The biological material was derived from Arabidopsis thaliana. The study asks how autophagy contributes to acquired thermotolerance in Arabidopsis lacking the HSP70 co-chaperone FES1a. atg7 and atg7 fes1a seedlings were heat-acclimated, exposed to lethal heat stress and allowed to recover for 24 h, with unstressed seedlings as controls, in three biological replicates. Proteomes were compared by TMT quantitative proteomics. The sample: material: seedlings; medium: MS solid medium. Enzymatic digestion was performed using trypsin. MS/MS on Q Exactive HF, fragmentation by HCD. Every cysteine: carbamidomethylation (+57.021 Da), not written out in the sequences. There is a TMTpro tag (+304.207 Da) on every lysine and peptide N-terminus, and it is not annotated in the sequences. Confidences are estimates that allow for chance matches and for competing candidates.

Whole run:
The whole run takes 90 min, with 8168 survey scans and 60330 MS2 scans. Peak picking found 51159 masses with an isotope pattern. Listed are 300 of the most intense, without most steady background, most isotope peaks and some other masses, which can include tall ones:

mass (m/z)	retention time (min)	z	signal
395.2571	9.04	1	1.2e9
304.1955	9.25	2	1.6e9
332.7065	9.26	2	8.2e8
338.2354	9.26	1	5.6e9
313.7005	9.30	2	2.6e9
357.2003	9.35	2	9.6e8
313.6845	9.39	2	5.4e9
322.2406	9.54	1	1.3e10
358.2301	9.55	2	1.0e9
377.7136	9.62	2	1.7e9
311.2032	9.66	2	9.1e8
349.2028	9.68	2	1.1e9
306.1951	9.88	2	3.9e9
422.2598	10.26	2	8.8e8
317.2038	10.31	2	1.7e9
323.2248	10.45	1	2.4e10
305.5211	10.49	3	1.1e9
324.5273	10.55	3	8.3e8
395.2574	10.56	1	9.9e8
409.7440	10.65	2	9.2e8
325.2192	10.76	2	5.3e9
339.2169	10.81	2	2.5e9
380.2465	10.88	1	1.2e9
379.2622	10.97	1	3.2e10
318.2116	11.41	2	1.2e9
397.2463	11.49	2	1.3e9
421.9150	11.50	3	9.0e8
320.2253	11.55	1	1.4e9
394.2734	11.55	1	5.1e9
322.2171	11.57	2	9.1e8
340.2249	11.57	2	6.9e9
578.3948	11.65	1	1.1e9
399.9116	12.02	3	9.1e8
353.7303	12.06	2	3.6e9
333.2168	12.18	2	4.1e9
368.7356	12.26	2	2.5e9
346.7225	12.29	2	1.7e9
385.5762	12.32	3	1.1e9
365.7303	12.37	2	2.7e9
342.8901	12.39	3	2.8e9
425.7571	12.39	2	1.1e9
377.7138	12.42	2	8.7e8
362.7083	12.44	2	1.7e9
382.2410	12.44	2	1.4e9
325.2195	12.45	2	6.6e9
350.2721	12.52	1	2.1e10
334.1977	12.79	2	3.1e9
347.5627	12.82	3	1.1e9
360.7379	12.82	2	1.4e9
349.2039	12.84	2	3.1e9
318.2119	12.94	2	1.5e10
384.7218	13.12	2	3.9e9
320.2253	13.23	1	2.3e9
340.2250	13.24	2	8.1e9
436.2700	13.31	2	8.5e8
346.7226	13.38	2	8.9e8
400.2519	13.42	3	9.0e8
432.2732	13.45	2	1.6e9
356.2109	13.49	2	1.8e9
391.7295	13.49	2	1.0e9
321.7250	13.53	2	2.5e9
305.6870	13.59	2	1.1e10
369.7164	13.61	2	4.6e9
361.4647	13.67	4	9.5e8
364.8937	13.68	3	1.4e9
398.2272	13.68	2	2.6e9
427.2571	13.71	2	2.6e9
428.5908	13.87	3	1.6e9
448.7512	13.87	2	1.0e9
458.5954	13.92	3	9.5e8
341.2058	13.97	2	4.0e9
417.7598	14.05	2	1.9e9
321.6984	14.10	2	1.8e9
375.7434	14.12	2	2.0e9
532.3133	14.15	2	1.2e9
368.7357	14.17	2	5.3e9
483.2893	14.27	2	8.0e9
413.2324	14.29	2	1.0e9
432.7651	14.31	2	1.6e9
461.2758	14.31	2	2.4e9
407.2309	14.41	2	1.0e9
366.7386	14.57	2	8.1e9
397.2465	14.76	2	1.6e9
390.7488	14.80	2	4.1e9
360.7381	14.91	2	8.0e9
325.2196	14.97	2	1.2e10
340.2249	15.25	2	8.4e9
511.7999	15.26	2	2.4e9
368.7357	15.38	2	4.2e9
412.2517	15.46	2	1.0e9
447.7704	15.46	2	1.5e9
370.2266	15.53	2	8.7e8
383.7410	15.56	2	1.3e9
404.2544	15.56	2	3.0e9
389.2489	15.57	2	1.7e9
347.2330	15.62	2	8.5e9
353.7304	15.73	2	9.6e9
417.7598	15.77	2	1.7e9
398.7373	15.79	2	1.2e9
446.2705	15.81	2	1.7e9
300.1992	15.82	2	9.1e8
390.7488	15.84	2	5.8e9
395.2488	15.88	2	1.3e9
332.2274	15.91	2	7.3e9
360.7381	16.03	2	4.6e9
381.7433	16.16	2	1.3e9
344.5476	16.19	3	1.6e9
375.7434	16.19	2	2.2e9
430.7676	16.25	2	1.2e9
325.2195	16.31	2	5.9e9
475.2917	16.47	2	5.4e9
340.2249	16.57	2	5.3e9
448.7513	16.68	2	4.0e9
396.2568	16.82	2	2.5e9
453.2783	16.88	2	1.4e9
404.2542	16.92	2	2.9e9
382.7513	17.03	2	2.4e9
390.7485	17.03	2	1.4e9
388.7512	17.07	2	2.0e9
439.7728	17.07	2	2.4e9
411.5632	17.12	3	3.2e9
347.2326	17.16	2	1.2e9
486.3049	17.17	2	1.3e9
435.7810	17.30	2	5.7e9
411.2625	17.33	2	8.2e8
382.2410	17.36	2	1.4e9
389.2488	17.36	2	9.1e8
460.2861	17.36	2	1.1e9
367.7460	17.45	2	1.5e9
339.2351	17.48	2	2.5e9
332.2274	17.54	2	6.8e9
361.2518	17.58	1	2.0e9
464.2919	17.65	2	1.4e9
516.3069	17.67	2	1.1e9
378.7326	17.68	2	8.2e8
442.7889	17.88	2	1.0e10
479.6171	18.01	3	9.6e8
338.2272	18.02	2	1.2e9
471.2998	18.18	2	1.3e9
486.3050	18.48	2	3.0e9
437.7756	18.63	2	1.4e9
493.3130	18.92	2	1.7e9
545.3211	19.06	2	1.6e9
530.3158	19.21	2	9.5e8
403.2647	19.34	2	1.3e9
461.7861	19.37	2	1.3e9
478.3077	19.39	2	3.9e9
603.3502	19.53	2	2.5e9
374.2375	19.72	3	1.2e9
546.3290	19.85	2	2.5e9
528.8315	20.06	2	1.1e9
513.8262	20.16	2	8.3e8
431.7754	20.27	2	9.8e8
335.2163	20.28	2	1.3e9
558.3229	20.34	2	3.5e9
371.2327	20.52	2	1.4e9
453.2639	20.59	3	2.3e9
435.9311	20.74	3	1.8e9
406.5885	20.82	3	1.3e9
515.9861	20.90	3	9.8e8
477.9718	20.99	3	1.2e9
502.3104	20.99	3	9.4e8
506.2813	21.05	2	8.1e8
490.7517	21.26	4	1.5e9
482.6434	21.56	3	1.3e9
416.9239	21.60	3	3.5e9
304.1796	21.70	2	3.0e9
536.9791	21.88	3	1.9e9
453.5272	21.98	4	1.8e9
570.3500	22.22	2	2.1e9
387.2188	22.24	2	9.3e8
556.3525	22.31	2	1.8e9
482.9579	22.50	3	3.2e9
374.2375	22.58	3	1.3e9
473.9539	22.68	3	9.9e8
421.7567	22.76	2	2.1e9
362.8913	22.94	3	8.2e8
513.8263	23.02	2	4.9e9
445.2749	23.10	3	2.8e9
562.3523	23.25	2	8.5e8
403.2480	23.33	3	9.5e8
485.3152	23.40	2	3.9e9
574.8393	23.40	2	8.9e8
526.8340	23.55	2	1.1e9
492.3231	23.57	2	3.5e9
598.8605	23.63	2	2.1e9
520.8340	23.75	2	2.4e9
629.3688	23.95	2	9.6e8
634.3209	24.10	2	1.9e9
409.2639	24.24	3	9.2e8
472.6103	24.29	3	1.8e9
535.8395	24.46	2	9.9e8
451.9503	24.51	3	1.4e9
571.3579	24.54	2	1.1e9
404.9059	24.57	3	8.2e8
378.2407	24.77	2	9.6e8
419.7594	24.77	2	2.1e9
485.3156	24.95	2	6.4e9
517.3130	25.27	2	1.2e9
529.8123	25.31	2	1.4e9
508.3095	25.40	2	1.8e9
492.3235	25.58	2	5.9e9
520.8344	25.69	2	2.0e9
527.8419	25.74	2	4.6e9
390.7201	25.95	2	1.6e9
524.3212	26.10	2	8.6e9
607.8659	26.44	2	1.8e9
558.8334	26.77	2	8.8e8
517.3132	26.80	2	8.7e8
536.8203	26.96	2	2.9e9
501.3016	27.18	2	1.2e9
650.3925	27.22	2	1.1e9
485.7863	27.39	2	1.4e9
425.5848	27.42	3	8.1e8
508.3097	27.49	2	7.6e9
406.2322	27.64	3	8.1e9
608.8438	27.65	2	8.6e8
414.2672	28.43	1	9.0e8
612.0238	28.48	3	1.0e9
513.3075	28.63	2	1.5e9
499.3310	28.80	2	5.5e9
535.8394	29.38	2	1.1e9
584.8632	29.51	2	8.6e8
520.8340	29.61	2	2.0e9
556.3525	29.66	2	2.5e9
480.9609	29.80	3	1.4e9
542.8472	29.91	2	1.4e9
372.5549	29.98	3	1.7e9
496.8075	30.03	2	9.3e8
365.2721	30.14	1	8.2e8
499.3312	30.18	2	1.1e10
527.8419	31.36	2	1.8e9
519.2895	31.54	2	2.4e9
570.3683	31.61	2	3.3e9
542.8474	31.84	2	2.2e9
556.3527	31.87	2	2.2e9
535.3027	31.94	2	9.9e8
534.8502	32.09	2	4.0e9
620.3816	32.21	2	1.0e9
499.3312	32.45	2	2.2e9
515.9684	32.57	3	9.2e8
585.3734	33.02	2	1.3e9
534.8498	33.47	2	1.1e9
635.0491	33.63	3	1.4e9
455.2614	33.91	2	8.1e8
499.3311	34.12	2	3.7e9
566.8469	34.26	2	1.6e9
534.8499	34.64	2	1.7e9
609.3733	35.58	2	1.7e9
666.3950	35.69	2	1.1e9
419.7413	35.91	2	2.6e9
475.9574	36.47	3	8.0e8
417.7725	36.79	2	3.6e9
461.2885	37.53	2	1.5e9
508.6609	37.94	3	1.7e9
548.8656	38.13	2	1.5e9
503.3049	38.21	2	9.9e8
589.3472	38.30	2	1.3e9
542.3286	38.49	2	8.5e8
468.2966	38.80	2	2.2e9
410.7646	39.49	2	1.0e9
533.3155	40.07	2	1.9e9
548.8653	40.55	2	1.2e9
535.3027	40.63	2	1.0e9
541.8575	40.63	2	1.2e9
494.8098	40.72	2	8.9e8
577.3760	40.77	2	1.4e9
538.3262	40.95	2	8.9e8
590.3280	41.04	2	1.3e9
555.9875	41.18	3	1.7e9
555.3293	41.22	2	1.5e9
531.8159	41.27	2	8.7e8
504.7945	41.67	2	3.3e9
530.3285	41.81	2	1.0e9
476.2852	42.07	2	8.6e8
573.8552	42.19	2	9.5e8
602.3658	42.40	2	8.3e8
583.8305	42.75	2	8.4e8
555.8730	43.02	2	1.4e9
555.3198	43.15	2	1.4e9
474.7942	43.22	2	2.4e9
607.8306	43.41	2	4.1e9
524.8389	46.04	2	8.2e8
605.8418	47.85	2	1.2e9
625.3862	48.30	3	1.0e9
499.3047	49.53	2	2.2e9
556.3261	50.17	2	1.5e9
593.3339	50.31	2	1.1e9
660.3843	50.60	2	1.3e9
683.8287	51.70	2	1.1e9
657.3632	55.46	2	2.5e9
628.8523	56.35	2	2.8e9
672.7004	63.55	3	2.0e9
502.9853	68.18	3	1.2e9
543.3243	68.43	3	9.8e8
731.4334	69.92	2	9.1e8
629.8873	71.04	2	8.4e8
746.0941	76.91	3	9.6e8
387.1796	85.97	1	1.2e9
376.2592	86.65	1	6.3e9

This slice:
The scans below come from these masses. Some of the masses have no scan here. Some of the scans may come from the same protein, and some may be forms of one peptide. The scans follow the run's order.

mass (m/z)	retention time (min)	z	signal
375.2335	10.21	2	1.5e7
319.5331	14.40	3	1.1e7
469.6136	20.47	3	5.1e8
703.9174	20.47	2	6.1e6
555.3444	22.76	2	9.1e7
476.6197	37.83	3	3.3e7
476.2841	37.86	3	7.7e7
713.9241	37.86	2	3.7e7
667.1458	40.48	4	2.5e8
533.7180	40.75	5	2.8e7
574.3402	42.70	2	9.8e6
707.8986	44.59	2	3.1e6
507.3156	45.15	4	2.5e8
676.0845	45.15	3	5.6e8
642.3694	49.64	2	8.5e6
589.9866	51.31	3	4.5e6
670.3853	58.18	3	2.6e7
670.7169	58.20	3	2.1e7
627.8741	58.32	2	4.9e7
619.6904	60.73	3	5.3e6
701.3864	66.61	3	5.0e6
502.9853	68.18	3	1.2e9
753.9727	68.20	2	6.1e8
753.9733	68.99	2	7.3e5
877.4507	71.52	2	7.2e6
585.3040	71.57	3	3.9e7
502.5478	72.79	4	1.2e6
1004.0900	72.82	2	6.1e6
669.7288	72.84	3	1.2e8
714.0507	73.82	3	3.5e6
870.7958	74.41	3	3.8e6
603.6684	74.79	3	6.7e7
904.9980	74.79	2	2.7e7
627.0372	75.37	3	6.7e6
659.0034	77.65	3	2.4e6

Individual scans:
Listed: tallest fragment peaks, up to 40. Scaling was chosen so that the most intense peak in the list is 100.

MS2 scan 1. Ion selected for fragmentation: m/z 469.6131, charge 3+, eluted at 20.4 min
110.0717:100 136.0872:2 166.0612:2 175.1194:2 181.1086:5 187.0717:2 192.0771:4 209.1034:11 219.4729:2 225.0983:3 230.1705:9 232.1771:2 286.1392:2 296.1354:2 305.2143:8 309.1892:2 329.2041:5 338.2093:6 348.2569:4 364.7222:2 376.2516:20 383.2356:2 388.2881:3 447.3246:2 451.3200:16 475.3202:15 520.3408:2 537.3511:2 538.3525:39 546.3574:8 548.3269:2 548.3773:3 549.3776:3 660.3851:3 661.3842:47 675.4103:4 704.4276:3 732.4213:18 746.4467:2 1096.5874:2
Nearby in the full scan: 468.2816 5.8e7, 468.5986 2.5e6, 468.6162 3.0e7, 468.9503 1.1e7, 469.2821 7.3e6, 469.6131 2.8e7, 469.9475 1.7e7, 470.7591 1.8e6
Top candidate: AVADAHSK
Estimated confidence: 0.99
Ions assigned:
451.3200	y1 +K
538.3525	y2 +S
675.4103	y3 +H
338.2093	y3^2
746.4467	y4 +A
376.2516	b1 +A
475.3202	b2 +V
546.3574	b3 +A
661.3842	b4 +D
732.4213	b5 +A
520.3408	y2-18
329.2041	y3-18^2
364.7222	y4-18^2
348.2569	a1
447.3246	a2
704.4276	a5
181.1086	AH-28 internal
187.0717	AD internal
209.1034	AH internal
225.0983	HS internal
286.1392	VAD internal
296.1354	AHS internal
110.0717	imm. H
305.2143	cleaved tag

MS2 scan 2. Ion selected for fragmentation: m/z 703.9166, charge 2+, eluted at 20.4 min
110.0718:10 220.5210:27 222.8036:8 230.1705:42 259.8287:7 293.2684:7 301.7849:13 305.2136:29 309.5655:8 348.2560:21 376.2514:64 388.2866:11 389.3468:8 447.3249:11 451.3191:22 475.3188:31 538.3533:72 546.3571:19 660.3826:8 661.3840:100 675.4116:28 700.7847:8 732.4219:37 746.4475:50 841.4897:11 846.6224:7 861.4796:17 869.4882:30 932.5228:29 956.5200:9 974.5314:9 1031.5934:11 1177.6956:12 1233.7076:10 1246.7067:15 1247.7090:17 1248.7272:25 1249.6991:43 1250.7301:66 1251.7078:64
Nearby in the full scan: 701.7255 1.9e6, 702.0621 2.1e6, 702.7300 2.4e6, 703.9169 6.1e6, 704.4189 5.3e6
Same neutral mass as scan 1, at another charge and at about the same time. Shared peaks include scan 1's b2, b3, b4, b5, y1, y2, y3 and y4.
Top candidate: AVADAHSK
Estimated confidence: 0.99
Ions assigned:
451.3191	y1 +K
538.3533	y2 +S
675.4116	y3 +H
746.4475	y4 +A
861.4796	y5 +D
932.5228	y6 +A
1031.5934	y7 +V
376.2514	b1 +A
475.3188	b2 +V
546.3571	b3 +A
661.3840	b4 +D
732.4219	b5 +A
869.4882	b6 +H
956.5200	b7 +S
348.2560	a1
447.3249	a2
841.4897	a6
110.0718	imm. H
305.2136	cleaved tag

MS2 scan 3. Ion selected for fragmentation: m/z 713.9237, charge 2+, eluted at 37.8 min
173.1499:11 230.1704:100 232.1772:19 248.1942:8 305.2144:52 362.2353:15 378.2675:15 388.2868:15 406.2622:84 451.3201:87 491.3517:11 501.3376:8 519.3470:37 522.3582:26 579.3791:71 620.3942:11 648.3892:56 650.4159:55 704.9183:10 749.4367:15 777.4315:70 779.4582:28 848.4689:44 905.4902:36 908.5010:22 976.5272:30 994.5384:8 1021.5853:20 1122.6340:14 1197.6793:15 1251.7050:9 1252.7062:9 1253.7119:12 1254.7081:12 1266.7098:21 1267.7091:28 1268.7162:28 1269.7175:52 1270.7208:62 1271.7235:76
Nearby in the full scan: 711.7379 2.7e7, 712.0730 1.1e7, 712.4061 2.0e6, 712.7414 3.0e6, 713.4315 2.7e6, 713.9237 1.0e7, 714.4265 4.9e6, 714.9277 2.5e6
Top candidate: TLEEAGAK
Estimated confidence: 0.99
Ions assigned:
451.3201	y1 +K
522.3582	y2 +A
579.3791	y3 +G
650.4159	y4 +A
779.4582	y5 +E
908.5010	y6 +E
1021.5853	y7 +L
406.2622	b1 +T
519.3470	b2 +L
648.3892	b3 +E
777.4315	b4 +E
848.4689	b5 +A
905.4902	b6 +G
976.5272	b7 +A
501.3376	b2-18
378.2675	a1
491.3517	a2
620.3942	a3
749.4367	a4
704.9183	precursor-18^2
305.2144	cleaved tag

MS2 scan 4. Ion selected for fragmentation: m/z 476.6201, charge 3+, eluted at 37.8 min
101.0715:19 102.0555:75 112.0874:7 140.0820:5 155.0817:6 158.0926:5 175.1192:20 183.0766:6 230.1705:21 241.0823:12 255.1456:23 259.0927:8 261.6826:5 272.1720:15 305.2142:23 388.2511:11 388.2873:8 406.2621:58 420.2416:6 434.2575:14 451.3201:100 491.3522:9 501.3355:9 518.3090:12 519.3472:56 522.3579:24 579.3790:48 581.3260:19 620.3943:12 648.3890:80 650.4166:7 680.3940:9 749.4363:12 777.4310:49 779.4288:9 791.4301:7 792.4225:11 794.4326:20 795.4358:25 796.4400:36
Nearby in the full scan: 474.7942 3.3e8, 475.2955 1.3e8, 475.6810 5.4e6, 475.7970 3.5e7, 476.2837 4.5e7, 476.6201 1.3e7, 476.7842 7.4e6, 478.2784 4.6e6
Top candidate: TLEEAGAK picked at isotope +1
Estimated confidence: 0.99
Ions assigned:
451.3201	y1 +K
522.3579	y2 +A
261.6826	y2^2
579.3790	y3 +G
650.4166	y4 +A
406.2621	b1 +T
519.3472	b2 +L
648.3890	b3 +E
777.4310	b4 +E
501.3355	b2-18
491.3522	a2
620.3943	a3
749.4363	a4
241.0823	EE-18 internal
259.0927	EE internal
102.0555	imm. E
305.2142	cleaved tag

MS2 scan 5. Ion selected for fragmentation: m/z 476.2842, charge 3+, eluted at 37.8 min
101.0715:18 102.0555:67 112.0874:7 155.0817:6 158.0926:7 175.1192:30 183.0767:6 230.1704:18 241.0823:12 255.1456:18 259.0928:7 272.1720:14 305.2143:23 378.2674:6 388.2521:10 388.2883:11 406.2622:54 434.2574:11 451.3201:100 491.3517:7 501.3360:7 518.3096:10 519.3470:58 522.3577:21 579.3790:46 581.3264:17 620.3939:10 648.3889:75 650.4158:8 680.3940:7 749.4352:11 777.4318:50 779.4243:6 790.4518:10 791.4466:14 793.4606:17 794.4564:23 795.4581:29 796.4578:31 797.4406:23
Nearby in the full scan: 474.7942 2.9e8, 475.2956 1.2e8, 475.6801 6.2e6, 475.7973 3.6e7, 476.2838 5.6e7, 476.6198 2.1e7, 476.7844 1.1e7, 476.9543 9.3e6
Same neutral mass as scan 3, at another charge and at about the same time. The peaks in common include scan 3's b1, b2, b3, b4, y1, y2, y3 and y4.
Top candidate: TLEEAGAK
Estimated confidence: 0.99
Ions assigned:
451.3201	y1 +K
522.3577	y2 +A
579.3790	y3 +G
650.4158	y4 +A
406.2622	b1 +T
519.3470	b2 +L
648.3889	b3 +E
777.4318	b4 +E
501.3360	b2-18
378.2674	a1
491.3517	a2
620.3939	a3
749.4352	a4
241.0823	EE-18 internal
259.0928	EE internal
102.0555	imm. E
305.2143	cleaved tag

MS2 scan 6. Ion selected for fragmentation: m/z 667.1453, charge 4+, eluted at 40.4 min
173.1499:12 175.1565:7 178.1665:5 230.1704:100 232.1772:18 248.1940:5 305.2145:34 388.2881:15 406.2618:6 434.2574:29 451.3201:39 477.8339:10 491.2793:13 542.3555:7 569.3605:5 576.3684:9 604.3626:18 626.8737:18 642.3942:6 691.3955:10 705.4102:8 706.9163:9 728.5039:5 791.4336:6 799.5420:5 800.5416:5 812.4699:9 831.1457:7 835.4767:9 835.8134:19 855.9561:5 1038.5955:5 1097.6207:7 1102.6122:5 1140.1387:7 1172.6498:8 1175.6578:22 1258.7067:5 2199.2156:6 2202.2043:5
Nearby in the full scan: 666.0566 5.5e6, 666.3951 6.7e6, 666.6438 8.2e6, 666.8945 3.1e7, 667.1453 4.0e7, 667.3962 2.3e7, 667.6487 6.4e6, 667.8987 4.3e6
Top candidate: EGITKDEAEEAKK picked at isotope +1
Estimated confidence: 0.99
Ions assigned:
451.3201	y1 +K
477.8339	y3^2 +AK
542.3555	y4^2 +E
642.3942	y6^2 +AE
706.9163	y7^2 +E
434.2574	b1 +E
491.2793	b2 +G
604.3626	b3 +I
705.4102	b4 +T
569.3605	b5^2 +K
626.8737	b6^2 +D
691.3955	b7^2 +E
791.4336	b9^2 +AE
855.9561	b10^2 +E
406.2618	a1
576.3684	a3
305.2145	cleaved tag

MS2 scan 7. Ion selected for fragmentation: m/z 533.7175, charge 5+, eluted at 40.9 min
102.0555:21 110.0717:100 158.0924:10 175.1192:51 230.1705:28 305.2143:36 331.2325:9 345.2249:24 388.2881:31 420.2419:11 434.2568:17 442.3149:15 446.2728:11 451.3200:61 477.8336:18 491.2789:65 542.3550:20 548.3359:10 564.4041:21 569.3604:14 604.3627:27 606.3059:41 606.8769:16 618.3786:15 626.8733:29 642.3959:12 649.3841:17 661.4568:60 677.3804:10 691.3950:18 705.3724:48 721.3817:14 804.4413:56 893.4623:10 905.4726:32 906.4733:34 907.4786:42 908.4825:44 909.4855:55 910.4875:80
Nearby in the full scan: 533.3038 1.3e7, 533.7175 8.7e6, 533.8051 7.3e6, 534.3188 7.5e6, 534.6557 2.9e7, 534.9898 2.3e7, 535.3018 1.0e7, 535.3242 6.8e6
Top candidate: EGITKDEAEEAKK
Estimated confidence: 0.99
Ions assigned:
451.3200	y1 +K
442.3149	y2^2 +K
477.8336	y3^2 +A
542.3550	y4^2 +E
606.8769	y5^2 +E
642.3959	y6^2 +A
434.2568	b1 +E
491.2789	b2 +G
604.3627	b3 +I
569.3604	b5^2 +TK
626.8733	b6^2 +D
691.3950	b7^2 +E
649.3841	TKD internal
677.3804	KDE internal
102.0555	imm. E
305.2143	cleaved tag
Probably mixed in: GEDVVHPLK/3 at m/z 534.66, with y2 564.4041, b3 606.3059, y3 661.4568, b4 705.3724, b5 804.4413

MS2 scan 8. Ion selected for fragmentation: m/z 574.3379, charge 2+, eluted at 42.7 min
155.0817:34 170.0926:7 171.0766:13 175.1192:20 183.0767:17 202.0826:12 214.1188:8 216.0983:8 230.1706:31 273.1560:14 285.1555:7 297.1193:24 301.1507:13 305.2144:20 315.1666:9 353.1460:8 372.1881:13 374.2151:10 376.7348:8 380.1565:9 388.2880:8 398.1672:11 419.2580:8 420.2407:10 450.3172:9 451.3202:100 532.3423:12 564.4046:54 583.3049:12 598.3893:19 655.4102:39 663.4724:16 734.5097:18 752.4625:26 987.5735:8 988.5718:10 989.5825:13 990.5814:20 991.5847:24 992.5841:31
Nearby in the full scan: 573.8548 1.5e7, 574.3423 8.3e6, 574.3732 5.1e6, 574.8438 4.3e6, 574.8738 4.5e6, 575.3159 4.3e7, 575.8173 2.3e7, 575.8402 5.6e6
Top candidate: NLLEQAR
Estimated confidence: 0.90
Ions assigned:
175.1192	y1 +R
374.2151	y3 +QA
419.2580	b1 +N
532.3423	b2 +L
305.2144	cleaved tag

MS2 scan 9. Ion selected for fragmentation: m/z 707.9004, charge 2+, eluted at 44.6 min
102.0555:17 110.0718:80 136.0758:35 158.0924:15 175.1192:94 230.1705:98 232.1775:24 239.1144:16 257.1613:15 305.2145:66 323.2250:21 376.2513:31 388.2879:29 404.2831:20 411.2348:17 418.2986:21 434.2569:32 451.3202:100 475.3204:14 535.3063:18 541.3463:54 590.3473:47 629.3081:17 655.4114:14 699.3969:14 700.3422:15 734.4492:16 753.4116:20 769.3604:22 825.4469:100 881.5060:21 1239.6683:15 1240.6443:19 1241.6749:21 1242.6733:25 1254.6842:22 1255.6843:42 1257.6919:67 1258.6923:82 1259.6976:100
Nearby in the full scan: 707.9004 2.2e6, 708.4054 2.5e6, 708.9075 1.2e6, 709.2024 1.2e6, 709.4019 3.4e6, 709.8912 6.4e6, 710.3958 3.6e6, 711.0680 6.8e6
Top candidate: AVDYTSTVVR
Estimated confidence: 0.99
Ions assigned:
175.1192	y1 +R
825.4469	y7
376.2513	b1 +A
475.3204	b2 +V
590.3473	b3 +D
753.4116	b4 +Y
158.0924	y1-17
257.1613	y2-17
136.0758	imm. Y
305.2145	cleaved tag

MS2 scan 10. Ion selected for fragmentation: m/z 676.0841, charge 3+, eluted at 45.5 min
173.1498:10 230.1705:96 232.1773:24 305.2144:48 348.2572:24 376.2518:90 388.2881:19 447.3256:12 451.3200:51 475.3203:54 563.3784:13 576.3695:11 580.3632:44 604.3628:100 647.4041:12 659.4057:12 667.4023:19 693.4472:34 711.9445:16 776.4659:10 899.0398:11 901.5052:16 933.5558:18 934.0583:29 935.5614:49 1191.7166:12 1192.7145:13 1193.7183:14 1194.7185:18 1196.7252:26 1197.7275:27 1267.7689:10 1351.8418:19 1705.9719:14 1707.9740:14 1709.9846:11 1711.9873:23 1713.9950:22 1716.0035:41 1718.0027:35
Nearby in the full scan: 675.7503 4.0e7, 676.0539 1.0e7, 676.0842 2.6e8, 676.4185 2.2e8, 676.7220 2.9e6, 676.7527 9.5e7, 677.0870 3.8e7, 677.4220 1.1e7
Top candidate: AVEAPEKIEK
Estimated confidence: 0.99
Ions assigned:
451.3200	y1 +K
580.3632	y2 +E
693.4472	y3 +I
563.3784	y4^2 +K
1351.8418	y6 +PE
711.9445	y7^2 +A
776.4659	y8^2 +E
376.2518	b1 +A
475.3203	b2 +V
604.3628	b3 +E
667.4023	b7^2
348.2572	a1
447.3256	a2
576.3695	a3
659.4057	PEK internal
305.2144	cleaved tag

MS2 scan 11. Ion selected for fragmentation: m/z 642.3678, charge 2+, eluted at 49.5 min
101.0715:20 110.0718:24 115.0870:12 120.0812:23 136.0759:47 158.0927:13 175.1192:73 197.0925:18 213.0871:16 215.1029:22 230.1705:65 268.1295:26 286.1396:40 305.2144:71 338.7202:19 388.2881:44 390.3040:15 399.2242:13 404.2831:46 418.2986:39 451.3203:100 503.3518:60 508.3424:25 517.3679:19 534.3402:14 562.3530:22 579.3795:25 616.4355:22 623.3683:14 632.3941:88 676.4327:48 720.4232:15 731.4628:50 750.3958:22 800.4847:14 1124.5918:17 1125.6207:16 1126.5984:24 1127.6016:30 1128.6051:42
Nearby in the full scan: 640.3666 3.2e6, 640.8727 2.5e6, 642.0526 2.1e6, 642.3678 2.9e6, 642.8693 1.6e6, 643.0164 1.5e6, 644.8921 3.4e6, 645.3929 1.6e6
Top candidate: TNTEIVFR
Estimated confidence: 0.70
Ions assigned:
175.1192	y1 +R
534.3402	y4 +IVF
750.3958	b4
158.0927	y1-17
120.0812	imm. F
305.2144	cleaved tag

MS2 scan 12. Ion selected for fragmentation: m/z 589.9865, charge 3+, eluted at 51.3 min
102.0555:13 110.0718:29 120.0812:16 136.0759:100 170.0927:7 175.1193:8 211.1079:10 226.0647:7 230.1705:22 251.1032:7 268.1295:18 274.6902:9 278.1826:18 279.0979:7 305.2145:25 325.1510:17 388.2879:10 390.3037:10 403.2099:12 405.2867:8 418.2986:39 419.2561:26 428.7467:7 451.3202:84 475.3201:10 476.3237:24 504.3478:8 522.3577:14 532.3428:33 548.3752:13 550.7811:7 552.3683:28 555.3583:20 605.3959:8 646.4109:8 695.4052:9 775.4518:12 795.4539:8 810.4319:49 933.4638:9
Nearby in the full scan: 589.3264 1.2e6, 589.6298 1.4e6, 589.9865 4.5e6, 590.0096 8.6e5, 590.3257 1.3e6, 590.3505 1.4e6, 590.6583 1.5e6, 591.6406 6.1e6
Top candidate: NLYDYGGETK
Estimated confidence: 0.99
Ions assigned:
451.3202	y1 +K
552.3683	y2 +T
795.4539	y5 +GGE
419.2561	b1 +N
532.3428	b2 +L
695.4052	b3 +Y
810.4319	b4 +D
504.3478	a2
251.1032	YD-28 internal
279.0979	YD internal
102.0555	imm. E
136.0759	imm. Y
305.2145	cleaved tag

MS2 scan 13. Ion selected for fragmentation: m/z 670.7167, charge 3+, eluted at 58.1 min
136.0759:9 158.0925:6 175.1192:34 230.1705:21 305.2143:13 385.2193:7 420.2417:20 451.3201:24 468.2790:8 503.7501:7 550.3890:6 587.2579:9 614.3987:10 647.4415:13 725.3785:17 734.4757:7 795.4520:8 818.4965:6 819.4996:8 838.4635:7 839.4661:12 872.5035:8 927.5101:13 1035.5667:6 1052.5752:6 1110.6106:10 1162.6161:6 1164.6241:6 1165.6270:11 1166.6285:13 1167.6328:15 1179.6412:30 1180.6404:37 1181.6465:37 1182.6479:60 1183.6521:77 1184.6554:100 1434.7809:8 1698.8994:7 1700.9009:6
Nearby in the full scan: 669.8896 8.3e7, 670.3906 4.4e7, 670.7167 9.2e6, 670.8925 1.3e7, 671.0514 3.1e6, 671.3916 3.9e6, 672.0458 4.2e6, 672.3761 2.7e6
Top candidate: DWREDGIVSPVK picked at isotope +1
Estimated confidence: 0.90
Ions assigned:
451.3201	y1 +K
550.3890	y2 +V
647.4415	y3 +P
734.4757	y4 +S
795.4520	y11^2
420.2417	b1 +D
503.7501	b5^2
305.2143	cleaved tag

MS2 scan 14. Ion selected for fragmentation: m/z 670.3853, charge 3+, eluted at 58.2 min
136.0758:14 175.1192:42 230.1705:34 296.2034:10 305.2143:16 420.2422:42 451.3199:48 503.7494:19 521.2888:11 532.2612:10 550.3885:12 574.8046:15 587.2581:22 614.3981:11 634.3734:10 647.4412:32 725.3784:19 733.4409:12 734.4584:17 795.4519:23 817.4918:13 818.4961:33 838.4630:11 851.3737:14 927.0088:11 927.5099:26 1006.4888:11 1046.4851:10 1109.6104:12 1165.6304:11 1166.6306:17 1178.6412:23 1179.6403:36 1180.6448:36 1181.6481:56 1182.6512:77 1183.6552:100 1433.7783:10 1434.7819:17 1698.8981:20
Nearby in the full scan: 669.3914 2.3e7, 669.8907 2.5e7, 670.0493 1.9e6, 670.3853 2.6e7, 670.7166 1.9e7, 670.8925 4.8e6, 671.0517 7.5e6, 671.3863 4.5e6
Top candidate: DWREDGIVSPVK
Estimated confidence: 0.99
Ions assigned:
451.3199	y1 +K
550.3885	y2 +V
647.4412	y3 +P
795.4519	y11^2
420.2422	b1 +D
1006.4888	b5
503.7494	b5^2
532.2612	b6^2 +G
1046.4851	b6-17
587.2581	WRED internal
305.2143	cleaved tag

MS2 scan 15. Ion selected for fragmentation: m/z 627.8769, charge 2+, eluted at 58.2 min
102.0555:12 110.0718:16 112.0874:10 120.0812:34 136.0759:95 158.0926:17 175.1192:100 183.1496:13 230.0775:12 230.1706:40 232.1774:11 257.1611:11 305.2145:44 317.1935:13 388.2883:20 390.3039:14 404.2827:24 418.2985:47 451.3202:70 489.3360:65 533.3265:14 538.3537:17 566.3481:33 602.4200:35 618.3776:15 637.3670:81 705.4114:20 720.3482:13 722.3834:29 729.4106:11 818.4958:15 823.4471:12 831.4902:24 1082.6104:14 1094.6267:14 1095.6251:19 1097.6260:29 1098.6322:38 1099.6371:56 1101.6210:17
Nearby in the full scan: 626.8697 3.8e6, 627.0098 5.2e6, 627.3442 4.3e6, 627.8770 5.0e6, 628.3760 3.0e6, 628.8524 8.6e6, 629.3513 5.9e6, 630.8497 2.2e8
Top candidate: VVDSLYVR
Estimated confidence: 0.90
Ions assigned:
175.1192	y1 +R
637.3670	y5
404.2827	b1 +V
618.3776	b3 +VD
705.4114	b4 +S
818.4958	b5 +L
158.0926	y1-17
257.1611	y2-17
112.0874	imm. R-17
136.0759	imm. Y
305.2145	cleaved tag

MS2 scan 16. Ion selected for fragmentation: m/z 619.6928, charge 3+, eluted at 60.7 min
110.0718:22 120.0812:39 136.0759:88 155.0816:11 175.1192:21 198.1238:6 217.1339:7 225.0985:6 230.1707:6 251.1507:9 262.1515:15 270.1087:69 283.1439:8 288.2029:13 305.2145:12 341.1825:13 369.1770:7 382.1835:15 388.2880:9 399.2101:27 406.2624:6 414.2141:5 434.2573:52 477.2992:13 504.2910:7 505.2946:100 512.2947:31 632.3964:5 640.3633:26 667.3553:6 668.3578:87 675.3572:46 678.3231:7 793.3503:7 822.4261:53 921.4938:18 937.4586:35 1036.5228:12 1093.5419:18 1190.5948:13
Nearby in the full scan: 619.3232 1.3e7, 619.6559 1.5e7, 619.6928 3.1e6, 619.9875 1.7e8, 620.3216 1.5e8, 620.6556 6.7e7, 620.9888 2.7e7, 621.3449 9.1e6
Top candidate: VVEIYGPEASGK
Estimated confidence: 0.50
Alternative assignments: DRSTPQKYPR picked at isotope +1, probability 0.05
The evidence is split between these peptides.
Ions assigned for the leading candidate:
632.3964	b3 +VVE
136.0759	imm. Y
305.2145	cleaved tag

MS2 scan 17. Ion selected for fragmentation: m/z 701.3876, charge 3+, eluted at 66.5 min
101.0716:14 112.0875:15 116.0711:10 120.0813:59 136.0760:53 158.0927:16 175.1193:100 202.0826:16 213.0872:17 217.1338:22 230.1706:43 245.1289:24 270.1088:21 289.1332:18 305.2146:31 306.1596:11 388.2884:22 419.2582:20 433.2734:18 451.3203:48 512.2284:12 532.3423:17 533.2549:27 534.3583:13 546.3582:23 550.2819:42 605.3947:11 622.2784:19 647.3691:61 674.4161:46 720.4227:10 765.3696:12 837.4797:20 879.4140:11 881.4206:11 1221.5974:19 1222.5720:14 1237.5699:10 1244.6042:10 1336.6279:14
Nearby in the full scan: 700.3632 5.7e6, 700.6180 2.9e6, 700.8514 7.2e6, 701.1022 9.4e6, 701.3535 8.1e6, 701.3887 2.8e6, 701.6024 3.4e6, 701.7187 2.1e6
Top candidate: AGLQYVGPDLDAM[+15.9949]K
Estimated confidence: 0.90
Ions assigned:
451.3203	y1 +K
433.2734	b2 +AG
546.3582	b3 +L
674.4161	b4 +Q
837.4797	b5 +Y
534.3583	y2-64
605.3947	y3-64
720.4227	y4-64
270.1088	GPD internal
101.0716	imm. Q
136.0760	imm. Y
305.2146	cleaved tag

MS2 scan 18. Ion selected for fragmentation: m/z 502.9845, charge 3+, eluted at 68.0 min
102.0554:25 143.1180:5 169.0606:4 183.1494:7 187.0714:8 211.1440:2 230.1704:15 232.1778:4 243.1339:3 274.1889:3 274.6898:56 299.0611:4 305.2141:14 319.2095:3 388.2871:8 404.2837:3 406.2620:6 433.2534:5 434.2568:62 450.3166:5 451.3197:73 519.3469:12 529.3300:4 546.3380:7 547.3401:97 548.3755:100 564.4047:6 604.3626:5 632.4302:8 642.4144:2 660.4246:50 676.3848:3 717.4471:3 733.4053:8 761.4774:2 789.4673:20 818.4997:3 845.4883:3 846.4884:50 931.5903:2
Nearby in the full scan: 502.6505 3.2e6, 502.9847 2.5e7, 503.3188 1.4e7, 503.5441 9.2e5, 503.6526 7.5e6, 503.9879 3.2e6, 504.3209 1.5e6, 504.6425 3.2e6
Top candidate: ELIEGLPK
Estimated confidence: 0.99
Ions assigned:
451.3197	y1 +K
548.3755	y2 +P
274.6898	y2^2
434.2568	b1 +E
547.3401	b2 +L
660.4246	b3 +I
789.4673	b4 +E
846.4884	b5 +G
529.3300	b2-18
642.4144	b3-18
406.2620	a1
519.3469	a2
632.4302	a3
761.4774	a4
818.4997	a5
169.0606	EG-18 internal
183.1494	LP-28 internal
187.0714	EG internal
211.1440	LP internal
243.1339	IE internal
102.0554	imm. E
305.2141	cleaved tag

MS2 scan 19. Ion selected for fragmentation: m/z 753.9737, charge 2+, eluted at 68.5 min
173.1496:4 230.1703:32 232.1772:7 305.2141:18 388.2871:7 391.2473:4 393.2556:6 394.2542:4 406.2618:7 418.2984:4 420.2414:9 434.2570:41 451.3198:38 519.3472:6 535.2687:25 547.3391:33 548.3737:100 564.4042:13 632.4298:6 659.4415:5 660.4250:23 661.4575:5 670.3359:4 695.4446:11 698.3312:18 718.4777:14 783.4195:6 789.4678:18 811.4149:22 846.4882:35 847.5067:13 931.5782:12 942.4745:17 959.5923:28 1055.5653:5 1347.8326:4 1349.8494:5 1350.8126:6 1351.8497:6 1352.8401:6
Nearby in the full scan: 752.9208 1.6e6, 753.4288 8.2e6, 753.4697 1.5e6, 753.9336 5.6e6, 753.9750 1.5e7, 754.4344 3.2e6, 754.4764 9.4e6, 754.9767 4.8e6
The same neutral mass as scan 18, at another charge and at about the same time. Recurring here: that scan's b1, b2, b3, b4, b5, y1 and y2.
Top candidate: ELIEGLPK
Estimated confidence: 0.99
Ions assigned:
451.3198	y1 +K
548.3737	y2 +P
661.4575	y3 +L
718.4777	y4 +G
434.2570	b1 +E
547.3391	b2 +L
660.4250	b3 +I
789.4678	b4 +E
846.4882	b5 +G
406.2618	a1
519.3472	a2
632.4298	a3
305.2141	cleaved tag

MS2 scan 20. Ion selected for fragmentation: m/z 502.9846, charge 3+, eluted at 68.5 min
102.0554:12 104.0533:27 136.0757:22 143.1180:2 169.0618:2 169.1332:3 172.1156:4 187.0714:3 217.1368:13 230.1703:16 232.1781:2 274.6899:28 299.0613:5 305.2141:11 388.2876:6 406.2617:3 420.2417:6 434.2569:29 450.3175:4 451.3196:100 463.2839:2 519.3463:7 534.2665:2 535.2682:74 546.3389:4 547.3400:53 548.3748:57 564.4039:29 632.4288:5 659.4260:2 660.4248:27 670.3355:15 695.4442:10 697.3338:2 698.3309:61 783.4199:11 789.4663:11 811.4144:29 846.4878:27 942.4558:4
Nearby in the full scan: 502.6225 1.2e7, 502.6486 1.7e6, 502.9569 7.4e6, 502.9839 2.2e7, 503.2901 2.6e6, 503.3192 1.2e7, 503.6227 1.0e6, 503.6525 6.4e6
Same precursor as scan 18. The peaks in common include that scan's b1, b2, b3, b4, b5, y1, y2 and y2^2.
Top candidate: ELIEGLPK
Estimated confidence: 0.99
Ions assigned:
451.3196	y1 +K
548.3748	y2 +P
274.6899	y2^2
434.2569	b1 +E
547.3400	b2 +L
660.4248	b3 +I
789.4663	b4 +E
846.4878	b5 +G
406.2617	a1
519.3463	a2
632.4288	a3
169.0618	EG-18 internal
187.0714	EG internal
102.0554	imm. E
305.2141	cleaved tag

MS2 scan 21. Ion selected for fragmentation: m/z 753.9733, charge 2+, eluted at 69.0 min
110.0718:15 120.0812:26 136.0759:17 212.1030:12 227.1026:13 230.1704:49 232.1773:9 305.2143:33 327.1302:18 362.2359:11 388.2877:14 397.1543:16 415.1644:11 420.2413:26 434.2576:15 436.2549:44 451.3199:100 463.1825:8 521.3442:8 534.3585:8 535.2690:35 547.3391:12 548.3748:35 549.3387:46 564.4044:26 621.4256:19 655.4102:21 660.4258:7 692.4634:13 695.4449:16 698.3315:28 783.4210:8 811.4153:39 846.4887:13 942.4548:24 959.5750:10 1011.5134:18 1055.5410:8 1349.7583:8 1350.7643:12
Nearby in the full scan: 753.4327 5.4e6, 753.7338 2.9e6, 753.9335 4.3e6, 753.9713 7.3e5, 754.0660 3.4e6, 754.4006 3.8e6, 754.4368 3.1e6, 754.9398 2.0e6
The same neutral mass as scan 20, in a different charge state and at about the same time. The peaks in common include scan 20's b1, b2, b3, b5, y1 and y2.
Top candidate: ELIEGLPK
Estimated confidence: 0.99
Ions assigned:
451.3199	y1 +K
548.3748	y2 +P
434.2576	b1 +E
547.3391	b2 +L
660.4258	b3 +I
846.4887	b5 +EG
959.5750	b6 +L
305.2143	cleaved tag
Probably mixed in: DDYLMIK/2 at m/z 753.43, with b2 535.2690, y2 564.4044, y3 695.4449, b3 698.3315, b4 811.4153, b5 942.4548, b6 1055.5410

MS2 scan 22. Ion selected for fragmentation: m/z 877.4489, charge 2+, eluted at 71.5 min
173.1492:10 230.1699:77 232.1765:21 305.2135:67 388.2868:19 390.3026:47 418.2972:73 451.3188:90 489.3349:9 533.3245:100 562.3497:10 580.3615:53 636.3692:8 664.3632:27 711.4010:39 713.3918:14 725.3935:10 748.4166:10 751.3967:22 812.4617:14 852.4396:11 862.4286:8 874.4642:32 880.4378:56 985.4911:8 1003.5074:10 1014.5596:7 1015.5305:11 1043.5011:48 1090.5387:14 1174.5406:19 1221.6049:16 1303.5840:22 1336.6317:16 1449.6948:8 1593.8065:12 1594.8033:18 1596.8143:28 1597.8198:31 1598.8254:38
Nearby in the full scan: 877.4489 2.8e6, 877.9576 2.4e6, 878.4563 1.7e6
Top candidate: IDMSEYMEK
Estimated confidence: 0.90
Ions assigned:
451.3188	y1 +K
580.3615	y2 +E
711.4010	y3 +M
874.4642	y4 +Y
1003.5074	y5 +E
1090.5387	y6 +S
418.2972	b1 +I
533.3245	b2 +D
664.3632	b3 +M
751.3967	b4 +S
880.4378	b5 +E
1043.5011	b6 +Y
1174.5406	b7 +M
1303.5840	b8 +E
562.3497	y2-18
985.4911	y5-18
862.4286	b5-18
390.3026	a1
636.3692	a3
852.4396	a5
305.2135	cleaved tag

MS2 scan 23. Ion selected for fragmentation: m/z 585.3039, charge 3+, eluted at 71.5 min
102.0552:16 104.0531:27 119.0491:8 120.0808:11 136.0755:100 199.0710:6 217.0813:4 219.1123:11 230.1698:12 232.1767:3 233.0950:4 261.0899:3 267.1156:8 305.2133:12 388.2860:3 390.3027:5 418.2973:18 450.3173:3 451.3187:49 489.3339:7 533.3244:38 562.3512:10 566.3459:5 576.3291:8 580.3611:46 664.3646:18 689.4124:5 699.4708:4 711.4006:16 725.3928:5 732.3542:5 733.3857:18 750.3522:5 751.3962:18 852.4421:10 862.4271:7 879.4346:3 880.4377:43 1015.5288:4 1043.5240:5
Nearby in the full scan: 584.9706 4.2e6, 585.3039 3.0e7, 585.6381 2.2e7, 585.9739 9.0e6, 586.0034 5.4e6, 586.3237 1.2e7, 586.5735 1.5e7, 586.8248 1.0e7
The same neutral mass as scan 22, at another charge and at about the same time. Recurring here: that scan's b1, b2, b3, b4, b5, y1, y2 and y3.
Top candidate: IDMSEYMEK
Estimated confidence: 0.99
Ions assigned:
451.3187	y1 +K
580.3611	y2 +E
711.4006	y3 +M
418.2973	b1 +I
533.3244	b2 +D
664.3646	b3 +M
751.3962	b4 +S
880.4377	b5 +E
562.3512	y2-18
733.3857	b4-18
862.4271	b5-18
390.3027	a1
852.4421	a5
199.0710	SE-18 internal
217.0813	SE internal
233.0950	ME-28 internal
261.0899	ME internal
102.0552	imm. E
104.0531	imm. M
136.0755	imm. Y
305.2133	cleaved tag

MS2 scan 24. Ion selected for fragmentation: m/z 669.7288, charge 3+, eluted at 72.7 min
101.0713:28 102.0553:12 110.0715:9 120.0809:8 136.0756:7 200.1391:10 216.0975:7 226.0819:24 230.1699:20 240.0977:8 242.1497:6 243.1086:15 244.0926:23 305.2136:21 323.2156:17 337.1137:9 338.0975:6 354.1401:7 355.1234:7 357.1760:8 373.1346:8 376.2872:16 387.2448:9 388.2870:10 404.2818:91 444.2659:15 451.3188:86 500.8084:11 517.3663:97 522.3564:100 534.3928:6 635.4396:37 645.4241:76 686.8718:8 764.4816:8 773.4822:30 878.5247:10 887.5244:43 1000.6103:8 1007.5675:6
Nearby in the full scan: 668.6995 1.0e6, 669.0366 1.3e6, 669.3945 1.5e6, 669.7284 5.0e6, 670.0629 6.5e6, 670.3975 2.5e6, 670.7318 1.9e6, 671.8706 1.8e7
Top candidate: VIQQNIENELAK
Estimated confidence: 0.99
Ions assigned:
451.3188	y1 +K
522.3564	y2 +A
635.4396	y3 +L
764.4816	y4 +E
878.5247	y5 +N
1007.5675	y6 +E
404.2818	b1 +V
517.3663	b2 +I
645.4241	b3 +Q
773.4822	b4 +Q
887.5244	b5 +N
1000.6103	b6 +I
376.2872	a1
216.0975	EN-28 internal
226.0819	EN-18 internal
242.1497	IQ internal
243.1086	QN internal
244.0926	EN internal
355.1234	ENE-18 internal
357.1760	NIE internal
373.1346	ENE internal
101.0713	imm. Q
102.0553	imm. E
305.2136	cleaved tag

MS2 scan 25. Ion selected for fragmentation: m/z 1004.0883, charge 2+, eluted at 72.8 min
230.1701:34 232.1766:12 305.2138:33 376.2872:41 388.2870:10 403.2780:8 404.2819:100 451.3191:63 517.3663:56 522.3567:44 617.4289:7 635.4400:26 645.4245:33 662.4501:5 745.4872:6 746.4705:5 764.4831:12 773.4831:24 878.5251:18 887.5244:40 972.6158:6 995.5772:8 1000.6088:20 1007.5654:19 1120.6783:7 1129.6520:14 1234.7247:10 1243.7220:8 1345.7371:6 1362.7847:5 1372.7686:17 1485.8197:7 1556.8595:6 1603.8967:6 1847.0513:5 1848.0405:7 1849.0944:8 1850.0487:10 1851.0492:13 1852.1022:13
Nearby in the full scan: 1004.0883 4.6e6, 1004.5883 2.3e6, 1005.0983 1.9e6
Same neutral mass as scan 24, in a different charge state and at about the same time. Recurring here: scan 24's b5, b6, y1, y2, y3, y4, y5 and y6.
Top candidate: VIQQNIENELAK
Estimated confidence: 0.99
Ions assigned:
451.3191	y1 +K
522.3567	y2 +A
635.4400	y3 +L
764.4831	y4 +E
878.5251	y5 +N
1007.5654	y6 +E
1603.8967	y11
404.2819	b1 +V
517.3663	b2 +I
645.4245	b3 +Q
773.4831	b4 +Q
887.5244	b5 +N
1000.6088	b6 +I
1129.6520	b7 +E
1485.8197	b10 +NEL
1556.8595	b11 +A
746.4705	y4-18
1345.7371	y9-17
376.2872	a1
617.4289	a3
745.4872	a4
972.6158	a6
995.5772	precursor-17^2
305.2138	cleaved tag

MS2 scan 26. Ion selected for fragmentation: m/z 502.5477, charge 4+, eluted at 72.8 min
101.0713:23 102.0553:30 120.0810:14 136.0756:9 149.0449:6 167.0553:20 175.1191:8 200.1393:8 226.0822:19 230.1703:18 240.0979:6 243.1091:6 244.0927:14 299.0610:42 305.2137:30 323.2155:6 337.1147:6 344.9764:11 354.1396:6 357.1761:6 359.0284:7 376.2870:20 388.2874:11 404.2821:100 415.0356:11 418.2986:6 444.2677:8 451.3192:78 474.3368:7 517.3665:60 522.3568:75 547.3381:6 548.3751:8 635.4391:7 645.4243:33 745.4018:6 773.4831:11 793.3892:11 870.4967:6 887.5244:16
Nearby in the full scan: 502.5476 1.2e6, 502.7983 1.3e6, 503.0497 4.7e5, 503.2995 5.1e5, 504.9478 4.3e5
Same neutral mass as scan 25, at another charge and at about the same time. Shared peaks include that scan's b1, b2, b3, b4, b5, y1, y2 and y3.
Top candidate: VIQQNIENELAK
Estimated confidence: 0.99
Ions assigned:
451.3192	y1 +K
522.3568	y2 +A
635.4391	y3 +L
404.2821	b1 +V
517.3665	b2 +I
645.4243	b3 +Q
773.4831	b4 +Q
887.5244	b5 +N
870.4967	b5-17
376.2870	a1
226.0822	EN-18 internal
243.1091	QN internal
244.0927	EN internal
357.1761	NIE internal
101.0713	imm. Q
102.0553	imm. E
305.2137	cleaved tag

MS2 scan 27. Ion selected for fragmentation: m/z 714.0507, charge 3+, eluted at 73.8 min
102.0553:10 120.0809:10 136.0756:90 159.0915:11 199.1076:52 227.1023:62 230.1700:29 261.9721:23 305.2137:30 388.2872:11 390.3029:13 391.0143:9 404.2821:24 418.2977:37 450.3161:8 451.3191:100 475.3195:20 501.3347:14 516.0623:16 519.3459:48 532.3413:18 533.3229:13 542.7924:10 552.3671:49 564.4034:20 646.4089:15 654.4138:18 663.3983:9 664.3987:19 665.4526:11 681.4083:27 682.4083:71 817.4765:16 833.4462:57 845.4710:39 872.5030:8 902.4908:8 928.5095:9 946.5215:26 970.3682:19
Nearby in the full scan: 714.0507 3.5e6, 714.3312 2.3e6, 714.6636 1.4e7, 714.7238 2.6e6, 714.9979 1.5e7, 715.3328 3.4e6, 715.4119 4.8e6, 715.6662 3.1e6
Top candidate: VAGWDLANDNDTLK
Estimated confidence: 0.90
Ions assigned:
451.3191	y1 +K
564.4034	y2 +L
665.4526	y3 +T
404.2821	b1 +V
475.3195	b2 +A
532.3413	b3 +G
833.4462	b5 +WD
946.5215	b6 +L
159.0915	imm. W
305.2137	cleaved tag

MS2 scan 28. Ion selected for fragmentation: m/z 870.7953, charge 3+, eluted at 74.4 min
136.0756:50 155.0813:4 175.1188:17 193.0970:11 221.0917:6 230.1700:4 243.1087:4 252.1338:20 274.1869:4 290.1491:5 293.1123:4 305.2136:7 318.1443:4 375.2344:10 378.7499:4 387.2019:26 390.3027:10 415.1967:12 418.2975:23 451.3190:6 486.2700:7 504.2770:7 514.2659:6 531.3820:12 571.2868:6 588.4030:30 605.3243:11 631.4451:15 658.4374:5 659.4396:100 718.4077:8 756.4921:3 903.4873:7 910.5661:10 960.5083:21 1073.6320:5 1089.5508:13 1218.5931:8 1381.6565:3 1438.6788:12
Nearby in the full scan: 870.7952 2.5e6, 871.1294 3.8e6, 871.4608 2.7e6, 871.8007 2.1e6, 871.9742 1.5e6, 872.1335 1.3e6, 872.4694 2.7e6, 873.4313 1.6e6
Top candidate: LIGAPPGYVGYEEGGQLTETVR
Estimated confidence: 0.99
Ions assigned:
175.1188	y1 +R
274.1869	y2 +V
375.2344	y3 +T
504.2770	y4 +E
605.3243	y5 +T
718.4077	y6 +L
903.4873	y8 +GQ
960.5083	y9 +G
1089.5508	y10 +E
1218.5931	y11 +E
1381.6565	y12 +Y
1438.6788	y13 +G
418.2975	b1 +L
531.3820	b2 +I
588.4030	b3 +G
659.4396	b4 +A
756.4921	b5 +P
910.5661	b7 +PG
1073.6320	b8 +Y
486.2700	y4-18
390.3027	a1
631.4451	a4
155.0813	PG internal
193.0970	GY-28 internal
221.0917	GY internal
243.1087	GGQ internal
252.1338	PPG internal
293.1123	YE internal
318.1443	PGY internal
415.1967	PPGY internal
514.2659	PPGYV internal
571.2868	PPGYVG internal
136.0756	imm. Y
305.2136	cleaved tag

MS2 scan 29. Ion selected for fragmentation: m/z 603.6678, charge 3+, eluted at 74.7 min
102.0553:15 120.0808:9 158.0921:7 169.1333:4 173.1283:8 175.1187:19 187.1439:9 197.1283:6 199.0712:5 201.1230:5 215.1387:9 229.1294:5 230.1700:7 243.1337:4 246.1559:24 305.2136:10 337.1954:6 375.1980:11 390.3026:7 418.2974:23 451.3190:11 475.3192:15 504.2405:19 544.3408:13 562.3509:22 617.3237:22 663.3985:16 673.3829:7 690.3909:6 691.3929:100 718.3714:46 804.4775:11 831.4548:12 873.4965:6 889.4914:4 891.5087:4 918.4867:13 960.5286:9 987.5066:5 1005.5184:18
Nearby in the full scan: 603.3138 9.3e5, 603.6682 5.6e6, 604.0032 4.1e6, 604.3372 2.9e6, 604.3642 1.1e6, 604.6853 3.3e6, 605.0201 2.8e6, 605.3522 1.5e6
Top candidate: IGSEISSLTLEEAR
Estimated confidence: 0.99
Ions assigned:
175.1187	y1 +R
246.1559	y2 +A
375.1980	y3 +E
504.2405	y4 +E
617.3237	y5 +L
718.3714	y6 +T
831.4548	y7 +L
918.4867	y8 +S
1005.5184	y9 +S
418.2974	b1 +I
475.3192	b2 +G
562.3509	b3 +S
691.3929	b4 +E
804.4775	b5 +I
891.5087	b6 +S
158.0921	y1-17
229.1294	y2-17
987.5066	y9-18
544.3408	b3-18
673.3829	b4-18
873.4965	b6-18
960.5286	b7-18
390.3026	a1
663.3985	a4
173.1283	IS-28 internal
187.1439	LT-28 internal
197.1283	LT-18 internal
201.1230	IS internal
215.1387	LT internal
243.1337	EI internal
102.0553	imm. E
305.2136	cleaved tag

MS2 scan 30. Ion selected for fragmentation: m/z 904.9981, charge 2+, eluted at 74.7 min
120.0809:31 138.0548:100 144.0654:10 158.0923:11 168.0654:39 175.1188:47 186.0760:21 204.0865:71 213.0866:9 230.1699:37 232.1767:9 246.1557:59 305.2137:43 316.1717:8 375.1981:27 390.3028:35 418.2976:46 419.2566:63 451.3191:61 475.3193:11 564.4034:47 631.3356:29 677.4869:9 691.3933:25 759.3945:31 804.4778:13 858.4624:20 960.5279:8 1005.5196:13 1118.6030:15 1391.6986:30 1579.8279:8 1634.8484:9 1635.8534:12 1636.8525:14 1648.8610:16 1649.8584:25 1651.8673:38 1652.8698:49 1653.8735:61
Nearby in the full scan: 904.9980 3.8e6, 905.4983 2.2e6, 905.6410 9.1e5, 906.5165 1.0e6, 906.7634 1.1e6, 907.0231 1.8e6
Same neutral mass as scan 29, in a different charge state and at about the same time. The peaks in common include that scan's b1, b2, b4, b5, y1, y2, y3 and y9.
Top candidate: IGSEISSLTLEEAR
Estimated confidence: 0.99
Ions assigned:
175.1188	y1 +R
246.1557	y2 +A
375.1981	y3 +E
1005.5196	y9
1118.6030	y10 +I
1391.6986	y13 +GSE
418.2976	b1 +I
475.3193	b2 +G
691.3933	b4 +SE
804.4778	b5 +I
158.0923	y1-17
960.5279	b7-18
390.3028	a1
305.2137	cleaved tag

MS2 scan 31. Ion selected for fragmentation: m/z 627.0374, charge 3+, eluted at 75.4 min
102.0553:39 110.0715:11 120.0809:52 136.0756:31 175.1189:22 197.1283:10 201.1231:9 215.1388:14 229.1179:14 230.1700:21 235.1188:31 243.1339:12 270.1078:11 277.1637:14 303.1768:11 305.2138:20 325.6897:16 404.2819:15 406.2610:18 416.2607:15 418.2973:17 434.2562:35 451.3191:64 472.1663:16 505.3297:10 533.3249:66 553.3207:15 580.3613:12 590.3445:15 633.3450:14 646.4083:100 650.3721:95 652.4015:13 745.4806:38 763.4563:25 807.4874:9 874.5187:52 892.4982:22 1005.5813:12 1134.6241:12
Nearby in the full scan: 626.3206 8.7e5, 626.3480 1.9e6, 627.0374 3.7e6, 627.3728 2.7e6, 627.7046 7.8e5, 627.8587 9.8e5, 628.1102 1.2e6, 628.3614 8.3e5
Top candidate: EVLVELELPHIQR
Estimated confidence: 0.99
Ions assigned:
175.1189	y1 +R
303.1768	y2 +Q
416.2607	y3 +I
553.3207	y4 +H
277.1637	y4^2
650.3721	y5 +P
325.6897	y5^2
763.4563	y6 +L
892.4982	y7 +E
1005.5813	y8 +L
1134.6241	y9 +E
434.2562	b1 +E
533.3249	b2 +V
646.4083	b3 +L
745.4806	b4 +V
874.5187	b5 +E
633.3450	y5-17
406.2610	a1
505.3297	a2
201.1231	VE-28 internal
215.1388	EL-28 internal
229.1179	VE internal
235.1188	PH internal
243.1339	EL internal
102.0553	imm. E
110.0715	imm. H
305.2138	cleaved tag

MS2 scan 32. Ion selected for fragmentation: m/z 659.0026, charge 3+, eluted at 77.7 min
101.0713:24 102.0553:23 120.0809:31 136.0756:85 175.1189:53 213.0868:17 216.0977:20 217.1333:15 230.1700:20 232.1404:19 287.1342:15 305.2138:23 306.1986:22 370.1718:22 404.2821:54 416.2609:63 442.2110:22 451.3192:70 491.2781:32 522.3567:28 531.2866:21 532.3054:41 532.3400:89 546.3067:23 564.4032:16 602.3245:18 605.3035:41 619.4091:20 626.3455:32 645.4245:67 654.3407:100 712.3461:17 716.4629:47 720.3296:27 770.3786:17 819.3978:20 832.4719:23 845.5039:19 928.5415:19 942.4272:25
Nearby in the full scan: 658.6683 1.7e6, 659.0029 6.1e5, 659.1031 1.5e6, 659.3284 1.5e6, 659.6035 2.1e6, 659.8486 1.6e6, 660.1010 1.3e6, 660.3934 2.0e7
Top candidate: EGYPFGSLVDFAPDR picked at isotope +1
Estimated confidence: 0.90
Ions assigned:
175.1189	y1 +R
605.3035	y5
720.3296	y6 +D
819.3978	y7 +V
491.2781	b2 +EG
654.3407	b3 +Y
370.1718	y3-17
626.3455	a3
102.0553	imm. E
120.0809	imm. F
136.0756	imm. Y
305.2138	cleaved tag

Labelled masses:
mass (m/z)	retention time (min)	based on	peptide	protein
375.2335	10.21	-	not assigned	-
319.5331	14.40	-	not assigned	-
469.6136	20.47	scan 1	AVADAHSK	RPN6
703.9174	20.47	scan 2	AVADAHSK	RPN6
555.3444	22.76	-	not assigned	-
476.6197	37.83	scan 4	TLEEAGAK picked at isotope +1	RPL12A (or a close relative)
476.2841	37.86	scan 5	TLEEAGAK	RPL12A (or a close relative)
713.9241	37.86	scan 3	TLEEAGAK	RPL12A (or a close relative)
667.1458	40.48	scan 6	EGITKDEAEEAKK picked at isotope +1	RPL12A (or a close relative)
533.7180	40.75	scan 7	EGITKDEAEEAKK	RPL12A (or a close relative)
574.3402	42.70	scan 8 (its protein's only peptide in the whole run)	NLLEQAR	CREG-like beta-barrel domain-containing protein (A0A178VLY9) (rests on one peptide)
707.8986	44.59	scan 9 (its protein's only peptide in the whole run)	AVDYTSTVVR	FY (rests on one peptide)
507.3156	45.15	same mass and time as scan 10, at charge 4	AVEAPEKIEK	RPL12A (or a close relative)
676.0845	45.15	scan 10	AVEAPEKIEK	RPL12A (or a close relative)
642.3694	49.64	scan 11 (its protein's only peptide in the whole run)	TNTEIVFR (uncertain)	BON2, if the peptide is right (rests on one peptide)
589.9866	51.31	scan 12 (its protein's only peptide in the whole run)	NLYDYGGETK	At5g48840 (rests on one peptide)
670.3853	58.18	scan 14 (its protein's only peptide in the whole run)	DWREDGIVSPVK	At3g45310 (or a close relative) (rests on one peptide)
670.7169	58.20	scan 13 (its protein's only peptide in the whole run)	DWREDGIVSPVK picked at isotope +1	At3g45310 (or a close relative) (rests on one peptide)
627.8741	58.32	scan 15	VVDSLYVR	RPN6
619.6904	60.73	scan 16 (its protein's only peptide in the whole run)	VVEIYGPEASGK (uncertain)	At2g19490, if the peptide is right (rests on one peptide)
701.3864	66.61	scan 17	AGLQYVGPDLDAM[+15.9949]K	RPN6
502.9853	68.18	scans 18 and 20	ELIEGLPK	RPL12A (or a close relative)
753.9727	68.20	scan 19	ELIEGLPK	RPL12A (or a close relative)
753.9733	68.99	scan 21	ELIEGLPK	RPL12A (or a close relative)
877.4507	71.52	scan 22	IDMSEYMEK	CLPB3
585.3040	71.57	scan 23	IDMSEYMEK	CLPB3
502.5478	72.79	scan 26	VIQQNIENELAK	CLPB3
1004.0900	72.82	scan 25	VIQQNIENELAK	CLPB3
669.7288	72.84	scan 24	VIQQNIENELAK	CLPB3
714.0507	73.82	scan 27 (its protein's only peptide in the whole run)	VAGWDLANDNDTLK	PDL2 (rests on one peptide)
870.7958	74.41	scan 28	LIGAPPGYVGYEEGGQLTETVR	CLPB3
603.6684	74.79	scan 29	IGSEISSLTLEEAR	RPL12A (or a close relative)
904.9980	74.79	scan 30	IGSEISSLTLEEAR	RPL12A (or a close relative)
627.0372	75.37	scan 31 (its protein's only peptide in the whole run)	EVLVELELPHIQR	GST N-terminal domain-containing protein (Q8LAP7) (rests on one peptide)
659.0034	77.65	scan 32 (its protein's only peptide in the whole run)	EGYPFGSLVDFAPDR picked at isotope +1	CREG-like beta-barrel domain-containing protein (A0A178VLY9) (rests on one peptide)

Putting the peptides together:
- Scans 1, 2, 15 and 17: 3 peptides of 26S proteasome non-ATPase regulatory subunit 11 homolog (RPN6, Q9LP45). These scans cover residues 271-292 and 406-413 of its 419 residues.
- Scans 3, 4, 5, 6, 7, 10, 18, 19, 20, 21, 29 and 30: 5 peptides of Large ribosomal subunit protein bL12cz (RPL12A, P36210). These scans cover residues 59-82, 156-163 and 167-187 of its 191 residues. Each could also come from a close relative.
- Scans 8 and 32: 2 peptides of CREG-like beta-barrel domain-containing protein (AXX17_At3g22590, A0A178VLY9). These scans cover residues 149-155 and 171-185 of its 400 residues.
- Scans 22, 23, 24, 25, 26 and 28: 3 peptides of Chaperone protein ClpB3, chloroplastic (CLPB3, Q9LF37). These scans cover residues 712-720, 726-747 and 904-915 of its 968 residues.